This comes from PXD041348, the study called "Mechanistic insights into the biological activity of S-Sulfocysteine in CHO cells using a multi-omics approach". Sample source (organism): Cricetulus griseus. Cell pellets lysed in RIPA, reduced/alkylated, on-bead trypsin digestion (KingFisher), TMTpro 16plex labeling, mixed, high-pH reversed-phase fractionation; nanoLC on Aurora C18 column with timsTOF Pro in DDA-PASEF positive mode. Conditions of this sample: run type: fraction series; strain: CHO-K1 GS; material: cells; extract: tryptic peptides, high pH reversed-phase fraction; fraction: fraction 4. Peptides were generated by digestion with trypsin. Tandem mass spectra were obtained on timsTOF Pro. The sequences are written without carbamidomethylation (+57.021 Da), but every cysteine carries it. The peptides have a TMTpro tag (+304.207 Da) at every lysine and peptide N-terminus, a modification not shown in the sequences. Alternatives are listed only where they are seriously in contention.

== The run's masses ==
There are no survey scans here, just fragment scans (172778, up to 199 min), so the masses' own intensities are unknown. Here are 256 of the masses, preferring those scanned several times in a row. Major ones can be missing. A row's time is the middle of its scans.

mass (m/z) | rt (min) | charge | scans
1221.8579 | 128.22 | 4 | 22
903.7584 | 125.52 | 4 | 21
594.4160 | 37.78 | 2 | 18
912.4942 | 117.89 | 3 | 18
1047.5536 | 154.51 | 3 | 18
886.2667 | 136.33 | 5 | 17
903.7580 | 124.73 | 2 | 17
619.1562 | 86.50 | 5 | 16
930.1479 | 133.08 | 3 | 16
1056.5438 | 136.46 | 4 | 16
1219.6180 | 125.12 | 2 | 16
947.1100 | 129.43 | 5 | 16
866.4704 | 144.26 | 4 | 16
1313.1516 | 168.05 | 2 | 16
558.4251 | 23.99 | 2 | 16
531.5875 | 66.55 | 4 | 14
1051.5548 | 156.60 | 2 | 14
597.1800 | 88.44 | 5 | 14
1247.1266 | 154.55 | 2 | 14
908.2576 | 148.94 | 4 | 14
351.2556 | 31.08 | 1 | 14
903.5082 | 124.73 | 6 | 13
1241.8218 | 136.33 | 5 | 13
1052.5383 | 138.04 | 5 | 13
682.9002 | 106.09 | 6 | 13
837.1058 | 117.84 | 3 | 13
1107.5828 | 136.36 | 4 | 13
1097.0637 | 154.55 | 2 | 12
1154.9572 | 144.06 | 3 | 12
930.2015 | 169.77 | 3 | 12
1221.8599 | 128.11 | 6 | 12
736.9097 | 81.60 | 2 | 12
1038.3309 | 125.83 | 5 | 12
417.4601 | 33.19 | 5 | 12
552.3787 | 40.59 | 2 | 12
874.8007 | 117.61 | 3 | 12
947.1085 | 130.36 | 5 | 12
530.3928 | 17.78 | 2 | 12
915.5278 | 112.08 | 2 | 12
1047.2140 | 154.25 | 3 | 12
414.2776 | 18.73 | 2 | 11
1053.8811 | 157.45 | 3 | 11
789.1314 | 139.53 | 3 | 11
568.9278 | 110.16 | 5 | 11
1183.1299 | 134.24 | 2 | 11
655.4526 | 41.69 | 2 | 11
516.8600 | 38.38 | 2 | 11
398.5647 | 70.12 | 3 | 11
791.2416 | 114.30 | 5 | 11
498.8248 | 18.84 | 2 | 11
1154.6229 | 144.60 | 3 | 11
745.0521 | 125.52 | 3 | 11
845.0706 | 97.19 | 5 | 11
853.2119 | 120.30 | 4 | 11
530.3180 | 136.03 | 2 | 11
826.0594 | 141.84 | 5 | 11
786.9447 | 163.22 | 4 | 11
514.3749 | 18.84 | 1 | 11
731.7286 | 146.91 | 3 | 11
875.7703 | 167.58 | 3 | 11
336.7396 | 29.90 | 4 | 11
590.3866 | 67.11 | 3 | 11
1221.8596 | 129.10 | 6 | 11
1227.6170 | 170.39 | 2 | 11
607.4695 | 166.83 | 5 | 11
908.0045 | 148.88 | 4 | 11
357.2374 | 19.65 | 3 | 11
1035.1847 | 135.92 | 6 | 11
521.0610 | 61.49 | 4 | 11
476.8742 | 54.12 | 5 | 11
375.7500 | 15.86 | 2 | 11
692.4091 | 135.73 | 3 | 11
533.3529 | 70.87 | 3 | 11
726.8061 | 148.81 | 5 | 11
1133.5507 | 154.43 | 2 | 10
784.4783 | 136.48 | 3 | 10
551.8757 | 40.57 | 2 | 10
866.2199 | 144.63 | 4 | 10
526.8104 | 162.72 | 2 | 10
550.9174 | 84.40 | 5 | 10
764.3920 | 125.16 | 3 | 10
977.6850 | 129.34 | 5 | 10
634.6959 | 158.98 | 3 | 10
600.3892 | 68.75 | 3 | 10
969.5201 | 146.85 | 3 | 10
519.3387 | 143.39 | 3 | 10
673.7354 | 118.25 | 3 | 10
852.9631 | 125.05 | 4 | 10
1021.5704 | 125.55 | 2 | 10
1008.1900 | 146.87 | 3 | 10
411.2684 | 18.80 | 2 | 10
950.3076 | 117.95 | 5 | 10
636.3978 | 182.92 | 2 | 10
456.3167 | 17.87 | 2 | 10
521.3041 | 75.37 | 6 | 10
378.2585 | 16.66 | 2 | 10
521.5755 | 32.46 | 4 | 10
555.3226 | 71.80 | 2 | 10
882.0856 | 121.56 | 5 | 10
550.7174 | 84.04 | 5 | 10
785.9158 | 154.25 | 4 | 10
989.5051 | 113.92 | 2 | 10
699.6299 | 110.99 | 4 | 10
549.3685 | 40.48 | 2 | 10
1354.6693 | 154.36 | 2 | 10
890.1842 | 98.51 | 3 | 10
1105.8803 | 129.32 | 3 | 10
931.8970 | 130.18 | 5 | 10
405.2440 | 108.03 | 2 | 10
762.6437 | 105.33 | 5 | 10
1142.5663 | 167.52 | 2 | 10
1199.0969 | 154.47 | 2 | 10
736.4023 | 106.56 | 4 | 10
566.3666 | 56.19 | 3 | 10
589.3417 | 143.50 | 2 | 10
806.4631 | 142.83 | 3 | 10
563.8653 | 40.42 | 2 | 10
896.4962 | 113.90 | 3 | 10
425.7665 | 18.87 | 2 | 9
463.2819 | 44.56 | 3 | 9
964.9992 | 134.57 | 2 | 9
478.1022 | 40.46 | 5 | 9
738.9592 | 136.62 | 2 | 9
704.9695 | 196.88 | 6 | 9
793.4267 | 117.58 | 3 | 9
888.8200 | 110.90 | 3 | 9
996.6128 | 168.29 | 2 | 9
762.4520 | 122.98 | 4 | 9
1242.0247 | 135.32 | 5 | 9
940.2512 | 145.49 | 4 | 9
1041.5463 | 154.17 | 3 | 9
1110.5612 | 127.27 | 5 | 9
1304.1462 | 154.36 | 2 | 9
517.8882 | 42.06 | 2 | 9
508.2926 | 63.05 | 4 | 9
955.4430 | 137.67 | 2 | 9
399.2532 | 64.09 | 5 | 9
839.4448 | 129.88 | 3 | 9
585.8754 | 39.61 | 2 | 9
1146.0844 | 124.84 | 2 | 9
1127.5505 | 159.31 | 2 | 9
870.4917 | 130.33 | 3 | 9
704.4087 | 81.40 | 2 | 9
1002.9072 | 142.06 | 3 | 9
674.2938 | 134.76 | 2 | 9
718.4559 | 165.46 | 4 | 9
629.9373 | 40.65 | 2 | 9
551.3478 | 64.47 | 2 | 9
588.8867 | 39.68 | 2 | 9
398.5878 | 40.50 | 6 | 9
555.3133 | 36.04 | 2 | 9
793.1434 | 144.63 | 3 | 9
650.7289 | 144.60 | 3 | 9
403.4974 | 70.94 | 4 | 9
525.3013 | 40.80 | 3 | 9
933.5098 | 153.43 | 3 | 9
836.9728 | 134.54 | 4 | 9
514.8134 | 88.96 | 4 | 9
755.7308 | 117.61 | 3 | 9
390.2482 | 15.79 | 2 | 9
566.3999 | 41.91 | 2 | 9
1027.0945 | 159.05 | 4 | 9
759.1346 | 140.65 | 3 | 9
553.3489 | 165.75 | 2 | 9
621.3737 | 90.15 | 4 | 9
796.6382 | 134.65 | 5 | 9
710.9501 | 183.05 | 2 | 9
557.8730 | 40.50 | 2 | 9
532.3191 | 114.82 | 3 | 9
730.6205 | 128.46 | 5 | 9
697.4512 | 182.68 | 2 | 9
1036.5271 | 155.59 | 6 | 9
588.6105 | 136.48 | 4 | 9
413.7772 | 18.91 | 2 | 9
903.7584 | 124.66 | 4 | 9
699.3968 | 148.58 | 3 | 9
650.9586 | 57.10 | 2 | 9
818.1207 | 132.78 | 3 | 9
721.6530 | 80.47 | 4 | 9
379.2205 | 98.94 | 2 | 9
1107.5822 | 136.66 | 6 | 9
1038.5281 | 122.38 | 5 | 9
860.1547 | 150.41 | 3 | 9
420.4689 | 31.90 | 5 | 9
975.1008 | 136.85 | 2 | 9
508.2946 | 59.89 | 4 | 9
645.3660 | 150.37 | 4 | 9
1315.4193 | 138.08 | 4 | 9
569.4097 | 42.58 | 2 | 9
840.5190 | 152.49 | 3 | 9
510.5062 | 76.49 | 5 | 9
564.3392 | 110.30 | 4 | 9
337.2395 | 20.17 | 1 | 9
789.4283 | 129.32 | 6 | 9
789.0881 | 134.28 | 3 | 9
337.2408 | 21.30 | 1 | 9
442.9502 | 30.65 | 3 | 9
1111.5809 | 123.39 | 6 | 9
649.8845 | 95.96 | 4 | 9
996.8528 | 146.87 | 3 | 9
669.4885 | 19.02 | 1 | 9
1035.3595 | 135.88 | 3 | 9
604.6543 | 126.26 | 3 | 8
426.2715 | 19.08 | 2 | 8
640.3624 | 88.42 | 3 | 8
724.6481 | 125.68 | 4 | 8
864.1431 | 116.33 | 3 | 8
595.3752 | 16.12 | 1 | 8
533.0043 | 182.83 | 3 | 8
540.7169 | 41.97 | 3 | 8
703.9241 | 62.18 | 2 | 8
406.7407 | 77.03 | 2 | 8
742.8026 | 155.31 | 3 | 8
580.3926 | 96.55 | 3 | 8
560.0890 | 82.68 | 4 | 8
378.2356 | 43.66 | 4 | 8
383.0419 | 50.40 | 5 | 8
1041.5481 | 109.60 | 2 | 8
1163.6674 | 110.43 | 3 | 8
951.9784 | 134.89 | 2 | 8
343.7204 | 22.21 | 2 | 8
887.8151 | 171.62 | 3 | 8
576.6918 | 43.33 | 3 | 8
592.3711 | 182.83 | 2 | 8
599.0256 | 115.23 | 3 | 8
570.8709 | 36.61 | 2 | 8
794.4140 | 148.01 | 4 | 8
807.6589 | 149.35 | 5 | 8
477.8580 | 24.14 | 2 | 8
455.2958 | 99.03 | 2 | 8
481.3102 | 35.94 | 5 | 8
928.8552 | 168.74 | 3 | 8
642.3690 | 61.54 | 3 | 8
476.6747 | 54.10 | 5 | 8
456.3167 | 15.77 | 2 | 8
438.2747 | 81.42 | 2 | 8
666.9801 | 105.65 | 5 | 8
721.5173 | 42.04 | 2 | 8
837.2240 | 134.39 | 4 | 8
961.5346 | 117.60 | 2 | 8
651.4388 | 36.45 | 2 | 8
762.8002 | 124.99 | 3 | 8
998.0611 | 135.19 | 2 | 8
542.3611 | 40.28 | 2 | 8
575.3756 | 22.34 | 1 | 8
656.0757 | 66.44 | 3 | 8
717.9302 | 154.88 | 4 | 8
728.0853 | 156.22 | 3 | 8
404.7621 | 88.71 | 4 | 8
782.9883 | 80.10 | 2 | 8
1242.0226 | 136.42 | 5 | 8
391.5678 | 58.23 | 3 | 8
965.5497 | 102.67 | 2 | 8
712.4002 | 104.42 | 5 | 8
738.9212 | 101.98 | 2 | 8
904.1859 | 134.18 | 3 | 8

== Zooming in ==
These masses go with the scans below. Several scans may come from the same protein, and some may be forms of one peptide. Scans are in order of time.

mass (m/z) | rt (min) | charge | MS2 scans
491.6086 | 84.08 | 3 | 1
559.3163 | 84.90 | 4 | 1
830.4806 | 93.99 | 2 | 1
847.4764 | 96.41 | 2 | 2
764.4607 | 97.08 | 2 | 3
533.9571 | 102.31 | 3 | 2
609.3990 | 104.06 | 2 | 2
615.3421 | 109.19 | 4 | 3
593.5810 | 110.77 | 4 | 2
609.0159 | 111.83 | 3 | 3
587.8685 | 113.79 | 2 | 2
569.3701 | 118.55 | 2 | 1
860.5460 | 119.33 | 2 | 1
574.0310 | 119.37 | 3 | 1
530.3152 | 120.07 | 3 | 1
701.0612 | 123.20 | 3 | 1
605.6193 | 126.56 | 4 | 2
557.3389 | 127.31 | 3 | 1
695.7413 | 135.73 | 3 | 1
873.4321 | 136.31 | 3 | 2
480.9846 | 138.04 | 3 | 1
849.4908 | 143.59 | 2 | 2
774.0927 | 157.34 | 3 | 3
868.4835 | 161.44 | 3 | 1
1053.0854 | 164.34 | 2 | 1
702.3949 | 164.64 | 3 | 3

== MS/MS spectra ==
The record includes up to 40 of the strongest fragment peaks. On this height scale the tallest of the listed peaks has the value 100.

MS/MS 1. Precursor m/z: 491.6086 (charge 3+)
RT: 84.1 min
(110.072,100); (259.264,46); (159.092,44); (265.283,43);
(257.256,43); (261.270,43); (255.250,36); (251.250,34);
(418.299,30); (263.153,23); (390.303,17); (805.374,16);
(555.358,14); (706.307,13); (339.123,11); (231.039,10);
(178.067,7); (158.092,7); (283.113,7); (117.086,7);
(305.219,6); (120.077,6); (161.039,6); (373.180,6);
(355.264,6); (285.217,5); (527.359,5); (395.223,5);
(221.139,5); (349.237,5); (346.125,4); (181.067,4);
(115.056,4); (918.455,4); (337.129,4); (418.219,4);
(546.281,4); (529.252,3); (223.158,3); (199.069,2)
Marked peaks: 418.219 [y3]; 546.281 [y4]; 706.307 [y5]; 805.374 [y6]; 918.455 [y7]; 418.299 [b1]; 555.358 [b2]; 158.092 [y1-NH3]; 529.252 [y4-NH3]; 390.303 [a1]; 527.359 [a2]; 110.072 [imm H]; 159.092 [imm W]
Call: LHIVCQGWR - 99%
From: Elongator complex protein 1 (Elp1, G3H9F5)

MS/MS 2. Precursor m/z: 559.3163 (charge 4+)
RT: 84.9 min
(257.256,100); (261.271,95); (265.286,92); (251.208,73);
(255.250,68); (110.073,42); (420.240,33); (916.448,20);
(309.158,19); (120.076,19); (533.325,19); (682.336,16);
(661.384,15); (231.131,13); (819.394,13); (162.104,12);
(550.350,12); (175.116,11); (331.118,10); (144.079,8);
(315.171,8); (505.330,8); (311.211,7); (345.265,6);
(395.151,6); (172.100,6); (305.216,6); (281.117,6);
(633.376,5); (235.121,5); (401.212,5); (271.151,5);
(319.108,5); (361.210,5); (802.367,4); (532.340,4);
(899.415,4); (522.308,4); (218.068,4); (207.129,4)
Marked peaks: 175.116 [y1]; 522.308 [y4]; 682.336 [y5]; 819.394 [y6]; 916.448 [y7]; 420.240 [b1]; 533.325 [b2]; 661.384 [b3]; 802.367 [y6-NH3]; 899.415 [y7-NH3]; 505.330 [a2]; 395.151 [int. PHC]; 110.073 [imm H]; 305.216 [cleaved tag]
Call: DIQAPGKPHCFSLR - 99%
From: Elongator complex protein 1 (Elp1, G3H9F5)

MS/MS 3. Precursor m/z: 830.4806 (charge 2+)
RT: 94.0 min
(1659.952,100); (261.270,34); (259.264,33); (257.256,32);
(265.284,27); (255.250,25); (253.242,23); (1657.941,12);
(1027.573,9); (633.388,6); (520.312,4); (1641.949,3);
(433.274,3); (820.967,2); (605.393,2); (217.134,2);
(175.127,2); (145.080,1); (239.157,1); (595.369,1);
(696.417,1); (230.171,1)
Marked peaks: 595.369 [y3]; 696.417 [y4]; 1027.573 [y7]; 433.274 [b1]; 520.312 [b2]; 633.388 [b3]; 605.393 [a3]; 1659.952 [p]
Call: QSLPFSTSGK - 90%
From: Elongator complex protein 1 (Elp1, G3H9F5)

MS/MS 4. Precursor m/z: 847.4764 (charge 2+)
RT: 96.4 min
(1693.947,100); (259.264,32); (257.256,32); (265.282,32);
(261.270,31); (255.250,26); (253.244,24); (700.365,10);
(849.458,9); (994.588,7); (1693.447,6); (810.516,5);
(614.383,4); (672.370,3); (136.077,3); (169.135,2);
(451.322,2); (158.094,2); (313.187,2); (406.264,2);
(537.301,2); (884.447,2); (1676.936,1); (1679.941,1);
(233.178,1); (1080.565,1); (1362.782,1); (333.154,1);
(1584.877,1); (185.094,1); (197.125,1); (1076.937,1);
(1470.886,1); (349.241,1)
Marked peaks: 451.322 [y1]; 614.383 [y2]; 810.516 [y4]; 994.588 [y6]; 406.264 [b1]; 537.301 [b2]; 700.365 [b3]; 884.447 [b5]; 1080.565 [b7]; 672.370 [a3]; 1693.947 [p]; 136.077 [imm Y]
Call: TMYPSPVYK - 90%
From: Elongator complex protein 1 (Elp1, G3H9F5)

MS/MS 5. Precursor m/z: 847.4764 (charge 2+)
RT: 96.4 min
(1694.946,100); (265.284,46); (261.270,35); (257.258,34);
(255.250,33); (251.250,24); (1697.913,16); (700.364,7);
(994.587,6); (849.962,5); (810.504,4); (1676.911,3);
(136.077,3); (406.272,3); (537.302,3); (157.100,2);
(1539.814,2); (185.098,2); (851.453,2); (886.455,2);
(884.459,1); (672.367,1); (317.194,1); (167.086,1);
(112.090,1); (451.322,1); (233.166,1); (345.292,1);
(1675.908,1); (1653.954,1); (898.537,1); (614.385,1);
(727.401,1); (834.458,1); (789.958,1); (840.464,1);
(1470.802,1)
Same precursor as scan 4 and at about the same time. The peaks in common include scan 4's b2, b3, b5, y1, y2, y4 and y6.
Marked peaks: 451.322 [y1]; 614.385 [y2]; 810.504 [y4]; 994.587 [y6]; 537.302 [b2]; 700.364 [b3]; 884.459 [b5]; 672.367 [a3]; 136.077 [imm Y]
Call: TMYPSPVYK - 90%
From: Elongator complex protein 1 (Elp1, G3H9F5)

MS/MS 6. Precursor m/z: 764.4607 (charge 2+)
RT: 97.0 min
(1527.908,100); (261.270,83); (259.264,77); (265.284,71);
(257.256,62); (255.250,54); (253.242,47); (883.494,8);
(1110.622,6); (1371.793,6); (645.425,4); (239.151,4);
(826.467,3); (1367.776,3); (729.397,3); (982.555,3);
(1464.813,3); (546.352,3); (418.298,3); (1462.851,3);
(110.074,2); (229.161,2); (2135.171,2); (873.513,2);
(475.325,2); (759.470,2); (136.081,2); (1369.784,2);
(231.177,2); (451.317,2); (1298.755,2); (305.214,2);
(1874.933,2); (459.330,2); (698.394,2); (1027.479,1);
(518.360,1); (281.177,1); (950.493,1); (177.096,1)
Marked peaks: 451.317 [y1]; 826.467 [y5]; 883.494 [y6]; 982.555 [y7]; 1110.622 [y9]; 418.298 [b1]; 475.325 [b2]; 546.352 [b3]; 645.425 [b4]; 759.470 [b6]; 873.513 [b7]; 518.360 [a3]; 1527.908 [p]; 305.214 [cleaved tag]
Call: LGAVGGNGFK - 90%
From: Elongator complex protein 1 (Elp1, G3H9F5)

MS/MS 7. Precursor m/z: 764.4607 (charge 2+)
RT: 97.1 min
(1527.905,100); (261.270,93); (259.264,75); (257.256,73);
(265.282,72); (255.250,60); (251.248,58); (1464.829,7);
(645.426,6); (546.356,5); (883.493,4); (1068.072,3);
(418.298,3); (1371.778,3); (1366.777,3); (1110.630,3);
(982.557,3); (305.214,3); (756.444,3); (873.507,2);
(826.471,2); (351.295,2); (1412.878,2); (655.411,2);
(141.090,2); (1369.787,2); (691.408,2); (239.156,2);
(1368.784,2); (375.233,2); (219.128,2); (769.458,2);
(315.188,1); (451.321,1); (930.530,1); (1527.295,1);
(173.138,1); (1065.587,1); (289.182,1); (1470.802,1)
Same precursor as scan 6 and at about the same time. Shared peaks include that scan's b3, b4, b7, y1, y5, y6, y7 and y9.
Marked peaks: 451.321 [y1]; 655.411 [y3]; 769.458 [y4]; 826.471 [y5]; 883.493 [y6]; 982.557 [y7]; 1110.630 [y9]; 418.298 [b1]; 546.356 [b3]; 645.426 [b4]; 873.507 [b7]; 930.530 [b8]; 1527.905 [p]; 305.214 [cleaved tag]
Call: LGAVGGNGFK - 90%
From: Elongator complex protein 1 (Elp1, G3H9F5)

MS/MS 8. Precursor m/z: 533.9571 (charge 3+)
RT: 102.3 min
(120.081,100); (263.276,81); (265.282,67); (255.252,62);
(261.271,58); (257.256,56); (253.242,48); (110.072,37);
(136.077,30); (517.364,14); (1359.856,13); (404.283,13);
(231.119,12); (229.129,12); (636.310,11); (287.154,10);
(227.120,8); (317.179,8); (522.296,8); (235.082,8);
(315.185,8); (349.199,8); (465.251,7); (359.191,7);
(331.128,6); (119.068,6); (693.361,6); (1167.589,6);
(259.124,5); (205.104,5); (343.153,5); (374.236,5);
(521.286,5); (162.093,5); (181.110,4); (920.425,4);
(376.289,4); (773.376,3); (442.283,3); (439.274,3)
Marked peaks: 521.286 [y4]; 636.310 [y5]; 773.376 [y6]; 920.425 [y7]; 404.283 [b1]; 517.364 [b2]; 376.289 [a1]; 110.072 [imm H]; 120.081 [imm F]; 136.077 [imm Y]
Call: VIYFHDAFQR - 99%
From: Layilin (LAYN, Q9Z209)

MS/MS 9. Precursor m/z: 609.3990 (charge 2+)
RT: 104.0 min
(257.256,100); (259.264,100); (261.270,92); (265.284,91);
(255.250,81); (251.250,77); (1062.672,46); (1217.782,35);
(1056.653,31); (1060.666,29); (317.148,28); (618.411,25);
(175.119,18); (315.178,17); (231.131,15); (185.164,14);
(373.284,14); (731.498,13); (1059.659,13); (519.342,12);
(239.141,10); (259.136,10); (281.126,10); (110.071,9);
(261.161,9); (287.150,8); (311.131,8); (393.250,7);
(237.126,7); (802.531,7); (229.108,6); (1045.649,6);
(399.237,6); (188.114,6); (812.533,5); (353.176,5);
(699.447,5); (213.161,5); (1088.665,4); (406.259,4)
Marked peaks: 175.119 [y1]; 699.447 [y6]; 812.533 [y7]; 406.259 [b1]; 519.342 [b2]; 618.411 [b3]; 731.498 [b4]; 802.531 [b5]; 399.237 [y3-NH3]; 1217.782 [p]
Call: TLVLAQIR - 90%
From: Elongator complex protein 1 (Elp1, G3H9F5)

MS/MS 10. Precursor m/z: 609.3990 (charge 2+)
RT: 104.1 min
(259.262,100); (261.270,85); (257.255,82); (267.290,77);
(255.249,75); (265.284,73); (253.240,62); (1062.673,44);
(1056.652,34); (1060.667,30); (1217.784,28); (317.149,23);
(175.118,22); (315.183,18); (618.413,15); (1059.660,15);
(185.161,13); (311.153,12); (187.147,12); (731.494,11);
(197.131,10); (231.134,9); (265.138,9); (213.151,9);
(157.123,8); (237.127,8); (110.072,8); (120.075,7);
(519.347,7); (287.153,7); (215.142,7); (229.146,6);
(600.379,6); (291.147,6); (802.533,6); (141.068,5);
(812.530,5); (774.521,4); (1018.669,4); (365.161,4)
Same precursor as scan 9 and at about the same time. Recurring here: scan 9's b2, b3, b4, b5, y1 and y7.
Marked peaks: 175.118 [y1]; 600.379 [y5]; 812.530 [y7]; 519.347 [b2]; 618.413 [b3]; 731.494 [b4]; 802.533 [b5]; 1217.784 [p]
Call: TLVLAQIR - 90%
From: Elongator complex protein 1 (Elp1, G3H9F5)

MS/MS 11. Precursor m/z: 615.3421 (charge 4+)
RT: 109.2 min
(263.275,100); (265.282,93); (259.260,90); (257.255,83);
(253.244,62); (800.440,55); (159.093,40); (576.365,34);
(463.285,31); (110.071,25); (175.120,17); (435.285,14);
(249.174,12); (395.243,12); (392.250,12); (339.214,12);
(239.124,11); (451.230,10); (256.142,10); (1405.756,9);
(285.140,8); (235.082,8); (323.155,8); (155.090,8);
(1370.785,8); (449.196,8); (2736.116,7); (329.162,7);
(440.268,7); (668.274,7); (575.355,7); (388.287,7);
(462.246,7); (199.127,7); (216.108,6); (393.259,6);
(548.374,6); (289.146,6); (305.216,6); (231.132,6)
Marked peaks: 175.120 [y1]; 462.246 [y3]; 800.440 [y6]; 392.250 [b1]; 463.285 [b2]; 576.365 [b3]; 435.285 [a2]; 548.374 [a3]; 110.071 [imm H]; 159.093 [imm W]; 305.216 [cleaved tag]
Call: SALPWDDHKPQITWR - 90%
From: Elongator complex protein 1 (Elp1, G3H9F5)

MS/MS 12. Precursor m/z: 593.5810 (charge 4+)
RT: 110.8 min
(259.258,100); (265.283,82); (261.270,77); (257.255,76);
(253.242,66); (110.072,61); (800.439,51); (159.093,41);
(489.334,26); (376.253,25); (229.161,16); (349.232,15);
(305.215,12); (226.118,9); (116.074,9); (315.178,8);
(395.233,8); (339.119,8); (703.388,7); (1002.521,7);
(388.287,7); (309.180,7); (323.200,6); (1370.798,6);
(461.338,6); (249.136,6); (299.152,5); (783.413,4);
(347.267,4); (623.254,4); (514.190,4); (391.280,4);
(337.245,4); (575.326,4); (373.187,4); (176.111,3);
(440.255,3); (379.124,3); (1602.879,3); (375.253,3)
Marked peaks: 575.326 [y4]; 703.388 [y5]; 800.439 [y6]; 376.253 [b1]; 489.334 [b2]; 1002.521 [b6]; 783.413 [y6-NH3]; 461.338 [a2]; 514.190 [int. PWDD]; 110.072 [imm H]; 159.093 [imm W]; 305.215 [cleaved tag]
Call: ALPWDDHKPQITWR - 90%
From: Elongator complex protein 1 (Elp1, G3H9F5)

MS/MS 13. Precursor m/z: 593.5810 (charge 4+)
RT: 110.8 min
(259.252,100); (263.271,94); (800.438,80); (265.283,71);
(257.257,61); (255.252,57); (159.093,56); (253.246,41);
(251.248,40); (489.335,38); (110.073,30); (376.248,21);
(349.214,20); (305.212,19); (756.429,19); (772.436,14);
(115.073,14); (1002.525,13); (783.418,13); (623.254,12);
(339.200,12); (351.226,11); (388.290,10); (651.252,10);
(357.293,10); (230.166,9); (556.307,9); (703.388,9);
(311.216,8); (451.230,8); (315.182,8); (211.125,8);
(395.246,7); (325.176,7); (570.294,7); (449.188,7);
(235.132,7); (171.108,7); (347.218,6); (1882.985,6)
The same precursor as scan 12 and at about the same time. Recurring here: scan 12's b1, b2, b6, y5 and y6.
Marked peaks: 703.388 [y5]; 800.438 [y6]; 1882.985 [y12]; 376.248 [b1]; 489.335 [b2]; 1002.525 [b6]; 570.294 [b7^2]; 783.418 [y6-NH3]; 339.200 [int. PQI]; 651.252 [int. PWDDH]; 110.073 [imm H]; 159.093 [imm W]; 305.212 [cleaved tag]
Call: ALPWDDHKPQITWR - 85%; another sequence or form - 15%
From: Elongator complex protein 1 (Elp1, G3H9F5)

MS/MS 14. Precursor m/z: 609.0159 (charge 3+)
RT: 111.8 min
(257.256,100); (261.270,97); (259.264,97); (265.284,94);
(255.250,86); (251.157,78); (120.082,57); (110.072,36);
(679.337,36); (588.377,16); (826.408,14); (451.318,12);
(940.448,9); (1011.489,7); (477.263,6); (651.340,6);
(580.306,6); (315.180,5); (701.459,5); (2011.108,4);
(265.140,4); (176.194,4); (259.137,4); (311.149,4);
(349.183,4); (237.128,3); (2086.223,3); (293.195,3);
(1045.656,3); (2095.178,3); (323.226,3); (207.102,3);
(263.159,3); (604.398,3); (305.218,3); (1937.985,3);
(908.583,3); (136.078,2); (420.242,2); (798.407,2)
Marked peaks: 451.318 [y1]; 588.377 [y2]; 701.459 [y3]; 420.242 [b1]; 477.263 [b2]; 679.337 [b4]; 826.408 [b5]; 940.448 [b6]; 1011.489 [b7]; 580.306 [a3]; 651.340 [a4]; 798.407 [a5]; 110.072 [imm H]; 120.082 [imm F]
Call: DGMAFNALIHK - 99%
From: Spectrin beta chain (Sptbn1, A0A8C2QCP7)

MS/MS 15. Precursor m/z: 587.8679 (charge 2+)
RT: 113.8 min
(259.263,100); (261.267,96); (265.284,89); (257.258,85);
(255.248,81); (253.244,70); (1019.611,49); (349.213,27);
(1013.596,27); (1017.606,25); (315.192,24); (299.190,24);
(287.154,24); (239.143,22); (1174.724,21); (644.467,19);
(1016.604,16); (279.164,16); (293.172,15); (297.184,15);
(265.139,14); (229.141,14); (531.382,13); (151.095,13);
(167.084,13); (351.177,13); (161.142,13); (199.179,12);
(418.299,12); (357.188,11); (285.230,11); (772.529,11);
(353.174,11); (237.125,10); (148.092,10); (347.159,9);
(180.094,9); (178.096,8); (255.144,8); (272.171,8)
Marked peaks: 272.171 [y2]; 418.299 [b1]; 531.382 [b2]; 644.467 [b3]; 772.529 [b4]; 255.144 [y2-NH3]; 1174.724 [p]
Call: LILQMPR - 85%; another sequence or form - 15%
From: Elongator complex protein 1 (Elp1, G3H9F5)

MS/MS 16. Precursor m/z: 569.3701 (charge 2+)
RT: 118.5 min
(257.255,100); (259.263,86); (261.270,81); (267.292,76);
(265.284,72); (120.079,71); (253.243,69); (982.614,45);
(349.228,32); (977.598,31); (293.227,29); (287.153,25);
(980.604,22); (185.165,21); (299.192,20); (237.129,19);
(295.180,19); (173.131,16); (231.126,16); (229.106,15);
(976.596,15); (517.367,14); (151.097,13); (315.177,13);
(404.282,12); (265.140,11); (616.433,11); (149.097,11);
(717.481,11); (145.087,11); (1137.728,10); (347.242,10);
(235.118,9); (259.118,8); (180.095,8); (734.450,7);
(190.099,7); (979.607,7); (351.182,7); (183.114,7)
Marked peaks: 734.450 [y6]; 404.282 [b1]; 517.367 [b2]; 616.433 [b3]; 717.481 [b4]; 1137.728 [p]; 120.079 [imm F]
Call: VLVTVFR - 90%
From: Elongator complex protein 1 (Elp1, G3H9F5)

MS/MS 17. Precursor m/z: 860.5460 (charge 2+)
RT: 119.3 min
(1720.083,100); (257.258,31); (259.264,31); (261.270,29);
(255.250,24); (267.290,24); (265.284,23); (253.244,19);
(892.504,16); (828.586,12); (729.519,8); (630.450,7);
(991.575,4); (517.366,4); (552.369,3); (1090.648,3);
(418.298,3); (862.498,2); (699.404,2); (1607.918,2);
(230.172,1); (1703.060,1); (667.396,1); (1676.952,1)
Marked peaks: 552.369 [y2]; 667.396 [y3]; 892.504 [y5]; 991.575 [y6]; 1090.648 [y7]; 418.298 [b1]; 517.366 [b2]; 630.450 [b3]; 729.519 [b4]; 828.586 [b5]; 1720.083 [p]
Call: IVIVVPQDTK - 99%
From: Elongator complex protein 1 (Elp1, G3H9F5)

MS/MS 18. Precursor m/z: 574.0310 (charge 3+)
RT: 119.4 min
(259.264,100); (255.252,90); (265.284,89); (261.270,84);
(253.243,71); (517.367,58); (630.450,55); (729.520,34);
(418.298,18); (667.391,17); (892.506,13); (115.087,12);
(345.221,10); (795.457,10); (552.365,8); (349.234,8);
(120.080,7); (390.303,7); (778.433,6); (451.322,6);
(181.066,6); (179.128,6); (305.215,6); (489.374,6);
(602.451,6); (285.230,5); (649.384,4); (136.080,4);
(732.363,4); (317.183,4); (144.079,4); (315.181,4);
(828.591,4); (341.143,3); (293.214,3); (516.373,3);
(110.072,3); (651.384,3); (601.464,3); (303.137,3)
Same neutral mass as scan 17, at another charge and at about the same time. Shared peaks include that scan's b1, b2, b3, b4, b5, y2, y3 and y5.
Marked peaks: 451.322 [y1]; 552.365 [y2]; 667.391 [y3]; 795.457 [y4]; 892.506 [y5]; 418.298 [b1]; 517.367 [b2]; 630.450 [b3]; 729.520 [b4]; 828.591 [b5]; 649.384 [y3-H2O]; 778.433 [y4-NH3]; 390.303 [a1]; 489.374 [a2]; 602.451 [a3]; 341.143 [int. PQD]; 305.215 [cleaved tag]
Call: IVIVVPQDTK - 99%
From: Elongator complex protein 1 (Elp1, G3H9F5)

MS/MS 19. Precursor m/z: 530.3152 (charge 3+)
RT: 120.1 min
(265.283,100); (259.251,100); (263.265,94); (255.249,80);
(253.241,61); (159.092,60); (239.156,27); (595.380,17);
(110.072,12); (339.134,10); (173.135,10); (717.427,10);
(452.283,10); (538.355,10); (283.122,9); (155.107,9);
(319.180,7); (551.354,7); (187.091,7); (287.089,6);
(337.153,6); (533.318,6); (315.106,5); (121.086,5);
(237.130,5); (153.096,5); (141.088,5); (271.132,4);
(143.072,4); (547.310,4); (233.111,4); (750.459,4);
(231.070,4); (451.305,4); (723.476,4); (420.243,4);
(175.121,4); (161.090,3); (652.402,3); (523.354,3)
Marked peaks: 538.355 [y2]; 595.380 [y3]; 452.283 [b1]; 551.354 [b2]; 652.402 [b3]; 523.354 [a2]; 159.092 [imm W]
Call: FVTVGWGSK - 50%; another sequence or form - 50%
From: Elongator complex protein 1 (Elp1, G3H9F5), if the peptide is right

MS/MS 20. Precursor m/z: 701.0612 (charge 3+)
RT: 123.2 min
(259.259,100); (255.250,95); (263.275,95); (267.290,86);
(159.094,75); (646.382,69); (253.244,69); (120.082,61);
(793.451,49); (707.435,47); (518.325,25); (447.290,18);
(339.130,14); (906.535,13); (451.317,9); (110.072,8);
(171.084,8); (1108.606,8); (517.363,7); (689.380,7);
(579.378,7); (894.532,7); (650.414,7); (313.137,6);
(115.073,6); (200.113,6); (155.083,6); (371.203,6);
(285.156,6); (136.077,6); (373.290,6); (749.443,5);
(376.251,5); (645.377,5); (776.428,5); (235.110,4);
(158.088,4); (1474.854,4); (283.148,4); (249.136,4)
Marked peaks: 451.317 [y1]; 579.378 [y2]; 650.414 [y3]; 707.435 [y4]; 376.251 [b1]; 447.290 [b2]; 518.325 [b3]; 646.382 [b4]; 793.451 [b5]; 906.535 [b6]; 776.428 [b5-NH3]; 120.082 [imm F]; 159.094 [imm W]
Call: AAAQFLNSTWGAQK - 99%
From: Nucleolar protein 7 (Nol7, A0A3L7GNY6)

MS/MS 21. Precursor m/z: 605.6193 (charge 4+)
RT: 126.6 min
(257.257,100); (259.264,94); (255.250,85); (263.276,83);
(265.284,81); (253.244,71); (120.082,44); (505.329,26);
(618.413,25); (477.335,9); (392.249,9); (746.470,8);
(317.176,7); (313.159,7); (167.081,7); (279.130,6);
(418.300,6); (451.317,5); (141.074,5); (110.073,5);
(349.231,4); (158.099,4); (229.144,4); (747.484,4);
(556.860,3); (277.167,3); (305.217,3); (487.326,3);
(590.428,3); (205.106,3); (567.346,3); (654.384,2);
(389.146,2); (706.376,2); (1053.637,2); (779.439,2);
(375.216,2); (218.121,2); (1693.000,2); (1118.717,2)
Marked peaks: 451.317 [y1]; 392.249 [b1]; 505.329 [b2]; 618.413 [b3]; 746.470 [b4]; 487.326 [b2-H2O]; 477.335 [a2]; 590.428 [a3]; 120.082 [imm F]
Call: SLLQTTFLVDNKK - 99%
From: N-alpha-acetyltransferase 35, NatC auxiliary subunit (H671_3g10408, A0A061I6Y5)

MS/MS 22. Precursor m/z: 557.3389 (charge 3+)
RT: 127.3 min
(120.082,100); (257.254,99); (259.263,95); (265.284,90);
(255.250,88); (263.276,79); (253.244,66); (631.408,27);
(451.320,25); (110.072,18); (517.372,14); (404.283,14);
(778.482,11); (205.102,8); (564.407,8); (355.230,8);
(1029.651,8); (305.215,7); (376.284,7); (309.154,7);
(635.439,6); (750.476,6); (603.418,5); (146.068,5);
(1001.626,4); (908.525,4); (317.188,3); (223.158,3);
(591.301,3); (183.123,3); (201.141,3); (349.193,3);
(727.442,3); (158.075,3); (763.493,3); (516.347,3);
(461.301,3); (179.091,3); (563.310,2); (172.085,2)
Marked peaks: 451.320 [y1]; 564.407 [y2]; 635.439 [y3]; 763.493 [y4]; 404.283 [b1]; 517.372 [b2]; 631.408 [b3]; 778.482 [b4]; 376.284 [a1]; 603.418 [a3]; 120.082 [imm F]; 305.215 [cleaved tag]
Call: VLNFEQAIK - 99%
From: N-alpha-acetyltransferase 35, NatC auxiliary subunit (H671_3g10408, A0A061I6Y5)

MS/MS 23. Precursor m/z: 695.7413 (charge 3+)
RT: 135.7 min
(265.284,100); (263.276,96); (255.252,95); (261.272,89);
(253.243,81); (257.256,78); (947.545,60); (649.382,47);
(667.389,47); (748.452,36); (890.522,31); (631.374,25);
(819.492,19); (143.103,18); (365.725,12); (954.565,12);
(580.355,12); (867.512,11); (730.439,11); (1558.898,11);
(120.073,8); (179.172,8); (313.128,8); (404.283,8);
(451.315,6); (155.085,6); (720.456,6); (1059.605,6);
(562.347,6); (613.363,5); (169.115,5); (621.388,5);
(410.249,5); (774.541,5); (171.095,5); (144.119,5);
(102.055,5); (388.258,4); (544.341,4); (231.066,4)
Marked peaks: 451.315 [y1]; 580.355 [y2]; 667.389 [y3]; 867.512 [y5]; 404.283 [b1]; 562.347 [b3]; 649.382 [b4]; 748.452 [b5]; 819.492 [b6]; 890.522 [b7]; 947.545 [b8]; 544.341 [b3-H2O]; 631.374 [b4-H2O]; 730.439 [b5-H2O]; 621.388 [a4]; 720.456 [a5]; 102.055 [imm E]
Call: VASSVAAGIASSLSEK - 99%
From: Protein NEDD1 (H671_1g1616, G3HBI5)

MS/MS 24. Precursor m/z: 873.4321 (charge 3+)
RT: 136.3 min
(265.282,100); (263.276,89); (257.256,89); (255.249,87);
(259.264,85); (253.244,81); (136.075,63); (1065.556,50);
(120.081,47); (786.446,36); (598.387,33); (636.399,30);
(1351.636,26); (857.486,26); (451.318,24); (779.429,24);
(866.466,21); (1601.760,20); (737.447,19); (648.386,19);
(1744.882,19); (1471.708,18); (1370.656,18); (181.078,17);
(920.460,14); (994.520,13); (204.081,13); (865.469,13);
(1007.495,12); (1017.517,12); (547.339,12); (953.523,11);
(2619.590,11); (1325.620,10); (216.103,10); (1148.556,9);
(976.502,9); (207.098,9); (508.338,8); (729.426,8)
Marked peaks: 451.318 [y1]; 598.387 [y2]; 729.426 [y3]; 786.446 [y4]; 857.486 [y5]; 1017.517 [y6]; 1148.556 [y7]; 547.339 [b2]; 648.386 [b3]; 779.429 [b4]; 866.466 [b5]; 994.520 [b6]; 1065.556 [b7]; 1601.760 [b11]; 976.502 [b6-H2O]; 120.081 [imm F]; 136.075 [imm Y]
Call: EITMSQAYQNMCAGMFK - 99%
From: N-alpha-acetyltransferase 35, NatC auxiliary subunit (H671_3g10408, A0A061I6Y5)

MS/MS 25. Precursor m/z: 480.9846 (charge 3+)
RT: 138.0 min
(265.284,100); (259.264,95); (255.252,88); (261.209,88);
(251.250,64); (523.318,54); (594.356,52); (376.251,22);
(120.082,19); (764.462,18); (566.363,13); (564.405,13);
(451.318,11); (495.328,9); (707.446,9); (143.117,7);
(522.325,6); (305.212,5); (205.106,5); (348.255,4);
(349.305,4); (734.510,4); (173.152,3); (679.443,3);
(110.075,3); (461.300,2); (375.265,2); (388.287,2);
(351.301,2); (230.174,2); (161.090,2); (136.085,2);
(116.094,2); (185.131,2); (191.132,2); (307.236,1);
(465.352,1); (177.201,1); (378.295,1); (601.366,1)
Marked peaks: 451.318 [y1]; 564.405 [y2]; 734.510 [y4]; 376.251 [b1]; 523.318 [b2]; 594.356 [b3]; 707.446 [b4]; 764.462 [b5]; 348.255 [a1]; 495.328 [a2]; 566.363 [a3]; 679.443 [a4]; 120.082 [imm F]; 305.212 [cleaved tag]
Call: AFALGILK - 99%
From: N-alpha-acetyltransferase 35, NatC auxiliary subunit (H671_3g10408, A0A061I6Y5)

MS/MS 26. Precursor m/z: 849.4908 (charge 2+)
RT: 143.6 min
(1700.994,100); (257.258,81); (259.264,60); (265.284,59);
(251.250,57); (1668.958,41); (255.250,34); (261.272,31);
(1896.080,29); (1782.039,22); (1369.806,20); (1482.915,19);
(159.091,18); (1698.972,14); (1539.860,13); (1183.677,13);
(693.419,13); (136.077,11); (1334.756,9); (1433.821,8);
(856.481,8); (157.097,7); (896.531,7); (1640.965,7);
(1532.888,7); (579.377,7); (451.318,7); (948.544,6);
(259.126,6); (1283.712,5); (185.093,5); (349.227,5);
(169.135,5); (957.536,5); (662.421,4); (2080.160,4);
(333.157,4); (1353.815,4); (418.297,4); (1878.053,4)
Marked peaks: 418.297 [b1]; 662.421 [b3]; 896.531 [b5]; 1334.756 [b9]; 1433.821 [b10]; 1532.888 [b11]
Call: LMIPHPVNQVVF - 60%; another sequence or form - 40%
From: Elongator complex protein 1 (Elp1, G3H9F5), if the peptide is right

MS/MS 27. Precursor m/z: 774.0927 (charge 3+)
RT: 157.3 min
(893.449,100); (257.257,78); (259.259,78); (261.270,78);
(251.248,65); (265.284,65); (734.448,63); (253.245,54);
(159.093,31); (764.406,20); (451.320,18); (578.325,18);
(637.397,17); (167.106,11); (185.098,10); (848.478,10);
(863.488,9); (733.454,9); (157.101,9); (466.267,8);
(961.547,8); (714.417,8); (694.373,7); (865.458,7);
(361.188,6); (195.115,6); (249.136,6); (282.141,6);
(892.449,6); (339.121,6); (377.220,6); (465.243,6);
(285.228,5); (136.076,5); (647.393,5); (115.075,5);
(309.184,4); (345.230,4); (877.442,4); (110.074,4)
Marked peaks: 451.320 [y1]; 637.397 [y2]; 734.448 [y3]; 863.488 [y4]; 714.417 [y10^2]; 465.243 [b1]; 578.325 [b2]; 764.406 [b3]; 893.449 [b4]; 865.458 [a4]; 466.267 [int. PPSLA]; 159.093 [imm W]
Call: CLWEPPSLAVEPWK - 99%
From: Elongator complex protein 1 (Elp1, G3H9F5)

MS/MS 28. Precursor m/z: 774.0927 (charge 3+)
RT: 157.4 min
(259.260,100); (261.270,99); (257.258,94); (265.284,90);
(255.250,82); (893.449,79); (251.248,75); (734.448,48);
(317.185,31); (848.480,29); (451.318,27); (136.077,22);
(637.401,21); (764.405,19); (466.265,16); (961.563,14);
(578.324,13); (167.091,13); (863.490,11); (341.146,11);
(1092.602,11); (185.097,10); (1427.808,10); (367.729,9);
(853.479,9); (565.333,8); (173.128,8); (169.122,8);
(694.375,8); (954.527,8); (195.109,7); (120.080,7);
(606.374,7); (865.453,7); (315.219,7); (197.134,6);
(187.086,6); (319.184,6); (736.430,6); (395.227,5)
Same precursor as scan 27 and at about the same time. Recurring here: that scan's b2, b3, b4, y1, y2, y3 and y4.
Marked peaks: 451.318 [y1]; 637.401 [y2]; 734.448 [y3]; 367.729 [y3^2]; 863.490 [y4]; 1427.808 [y10]; 578.324 [b2]; 764.405 [b3]; 893.449 [b4]; 565.333 [y7-NH3^2]; 865.453 [a4]; 395.227 [int. PPSL]; 466.265 [int. PPSLA]
Call: CLWEPPSLAVEPWK - 99%
From: Elongator complex protein 1 (Elp1, G3H9F5)

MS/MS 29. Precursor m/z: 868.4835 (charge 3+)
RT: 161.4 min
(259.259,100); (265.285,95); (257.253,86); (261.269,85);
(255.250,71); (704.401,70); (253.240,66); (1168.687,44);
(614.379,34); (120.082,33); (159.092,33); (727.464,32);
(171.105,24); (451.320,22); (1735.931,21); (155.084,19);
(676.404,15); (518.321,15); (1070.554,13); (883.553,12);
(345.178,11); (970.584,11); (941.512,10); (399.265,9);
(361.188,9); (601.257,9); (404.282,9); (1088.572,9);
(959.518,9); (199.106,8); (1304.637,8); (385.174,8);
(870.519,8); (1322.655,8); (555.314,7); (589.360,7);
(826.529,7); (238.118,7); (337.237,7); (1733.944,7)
Marked peaks: 451.320 [y1]; 614.379 [y2]; 727.464 [y3]; 826.529 [y4]; 883.553 [y5]; 970.584 [y6]; 1168.687 [y8]; 404.282 [b1]; 518.321 [b2]; 704.401 [b3]; 959.518 [b6]; 1088.572 [b7]; 1322.655 [b9]; 941.512 [b6-H2O]; 1070.554 [b7-H2O]; 1304.637 [b9-H2O]; 676.404 [a3]; 345.178 [int. TSGV]; 555.314 [int. PTSGVL]; 120.082 [imm F]; 159.092 [imm W]
Call: VNWPGTEFSLPTSGVLYK - 99%
From: Endoplasmic reticulum lectin (H671_1g3626, A0A061IMZ2)

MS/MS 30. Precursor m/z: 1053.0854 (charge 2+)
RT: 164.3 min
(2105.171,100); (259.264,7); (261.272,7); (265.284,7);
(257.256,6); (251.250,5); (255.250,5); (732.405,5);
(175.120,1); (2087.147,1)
Marked peaks: 175.120 [y1]; 732.405 [y6]; 2105.171 [p]
Call: NQIVSLLWDPVTPYR - 60%; another sequence or form - 40%
From: Elongator complex protein 1 (Elp1, G3H9F5), if the peptide is right

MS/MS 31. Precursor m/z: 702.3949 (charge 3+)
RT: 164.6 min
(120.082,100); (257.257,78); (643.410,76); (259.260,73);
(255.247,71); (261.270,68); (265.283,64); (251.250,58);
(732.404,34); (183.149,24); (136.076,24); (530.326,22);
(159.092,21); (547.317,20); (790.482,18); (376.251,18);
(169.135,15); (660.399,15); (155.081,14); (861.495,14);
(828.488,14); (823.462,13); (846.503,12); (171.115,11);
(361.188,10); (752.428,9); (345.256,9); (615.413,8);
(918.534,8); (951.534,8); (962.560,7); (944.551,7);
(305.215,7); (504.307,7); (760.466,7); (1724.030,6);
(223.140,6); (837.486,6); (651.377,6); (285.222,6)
Marked peaks: 732.404 [y6]; 547.317 [b2]; 660.399 [b3]; 846.503 [b5]; 828.488 [b5-H2O]; 136.076 [imm Y]; 159.092 [imm W]; 305.215 [cleaved tag]
Call: NQIVSLLWDPVTPYR - 90%
From: Elongator complex protein 1 (Elp1, G3H9F5)

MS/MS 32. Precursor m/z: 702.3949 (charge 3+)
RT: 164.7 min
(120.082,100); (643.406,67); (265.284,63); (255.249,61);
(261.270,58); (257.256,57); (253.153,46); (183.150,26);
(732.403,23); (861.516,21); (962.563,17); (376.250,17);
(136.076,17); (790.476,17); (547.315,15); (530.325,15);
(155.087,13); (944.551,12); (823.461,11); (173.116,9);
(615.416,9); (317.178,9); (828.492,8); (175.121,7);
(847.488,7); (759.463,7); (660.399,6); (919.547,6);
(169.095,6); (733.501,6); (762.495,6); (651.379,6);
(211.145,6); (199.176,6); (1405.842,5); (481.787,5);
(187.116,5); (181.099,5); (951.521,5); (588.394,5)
The same precursor as scan 31 and at about the same time. Shared peaks include that scan's b2, b3 and y6.
Marked peaks: 175.121 [y1]; 732.403 [y6]; 547.315 [b2]; 660.399 [b3]; 759.463 [b4]; 828.492 [b5-H2O]; 136.076 [imm Y]
Call: NQIVSLLWDPVTPYR - 90%
From: Elongator complex protein 1 (Elp1, G3H9F5)

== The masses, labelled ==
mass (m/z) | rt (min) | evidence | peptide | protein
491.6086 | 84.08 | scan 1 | LHIVCQGWR | Elp1
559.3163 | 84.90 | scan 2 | DIQAPGKPHCFSLR | Elp1
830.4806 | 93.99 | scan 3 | QSLPFSTSGK | Elp1
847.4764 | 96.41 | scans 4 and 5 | TMYPSPVYK | Elp1
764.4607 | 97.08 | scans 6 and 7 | LGAVGGNGFK | Elp1
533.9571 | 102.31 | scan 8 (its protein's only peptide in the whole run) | VIYFHDAFQR | LAYN (rests on one peptide)
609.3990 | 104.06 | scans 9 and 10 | TLVLAQIR | Elp1
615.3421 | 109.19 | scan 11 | SALPWDDHKPQITWR | Elp1
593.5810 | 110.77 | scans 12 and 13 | ALPWDDHKPQITWR | Elp1
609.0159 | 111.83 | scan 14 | DGMAFNALIHK | Sptbn1
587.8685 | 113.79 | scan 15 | LILQMPR | Elp1
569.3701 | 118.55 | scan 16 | VLVTVFR | Elp1
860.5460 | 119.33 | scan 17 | IVIVVPQDTK | Elp1
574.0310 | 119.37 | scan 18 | IVIVVPQDTK | Elp1
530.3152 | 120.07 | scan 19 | FVTVGWGSK (only a guess) | Elp1, if the peptide is right
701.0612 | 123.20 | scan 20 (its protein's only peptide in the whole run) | AAAQFLNSTWGAQK | Nol7 (rests on one peptide)
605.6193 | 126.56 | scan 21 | SLLQTTFLVDNKK | N-alpha-acetyltransferase 35, NatC auxiliary subunit (A0A061I6Y5)
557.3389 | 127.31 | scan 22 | VLNFEQAIK | N-alpha-acetyltransferase 35, NatC auxiliary subunit (A0A061I6Y5)
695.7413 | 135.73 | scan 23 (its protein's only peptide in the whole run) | VASSVAAGIASSLSEK | Protein NEDD1 (G3HBI5) (rests on one peptide)
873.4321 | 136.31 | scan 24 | EITMSQAYQNMCAGMFK | N-alpha-acetyltransferase 35, NatC auxiliary subunit (A0A061I6Y5)
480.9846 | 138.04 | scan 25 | AFALGILK | N-alpha-acetyltransferase 35, NatC auxiliary subunit (A0A061I6Y5)
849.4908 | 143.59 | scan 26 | LMIPHPVNQVVF (uncertain) | Elp1, if the peptide is right
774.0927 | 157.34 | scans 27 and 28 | CLWEPPSLAVEPWK | Elp1
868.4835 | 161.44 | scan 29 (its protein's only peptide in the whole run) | VNWPGTEFSLPTSGVLYK | Endoplasmic reticulum lectin (A0A061IMZ2) (rests on one peptide)
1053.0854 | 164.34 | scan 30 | NQIVSLLWDPVTPYR (uncertain) | Elp1, if the peptide is right
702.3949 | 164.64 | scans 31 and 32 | NQIVSLLWDPVTPYR | Elp1

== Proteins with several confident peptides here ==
- Scans 1, 2, 3, 4, 5, 6, 7, 9, 10, 11, 12, 13, 15, 16, 17, 18, 27, 28, 31 and 32: 13 peptides of Elongator complex protein 1 (Elp1, G3H9F5). These scans cover residues 14-27, 187-201, 334-367, 399-405, 465-474, 581-594, 697-713, 723-730 and 795-803 of its 1331 residues. Scans 19, 26 and 30 may belong here too.
- Scans 21, 22, 24 and 25: 4 peptides of N-alpha-acetyltransferase 35, NatC auxiliary subunit (H671_3g10408, A0A061I6Y5). These scans cover residues 115-123, 180-187, 401-413 and 607-623 of its 757 residues.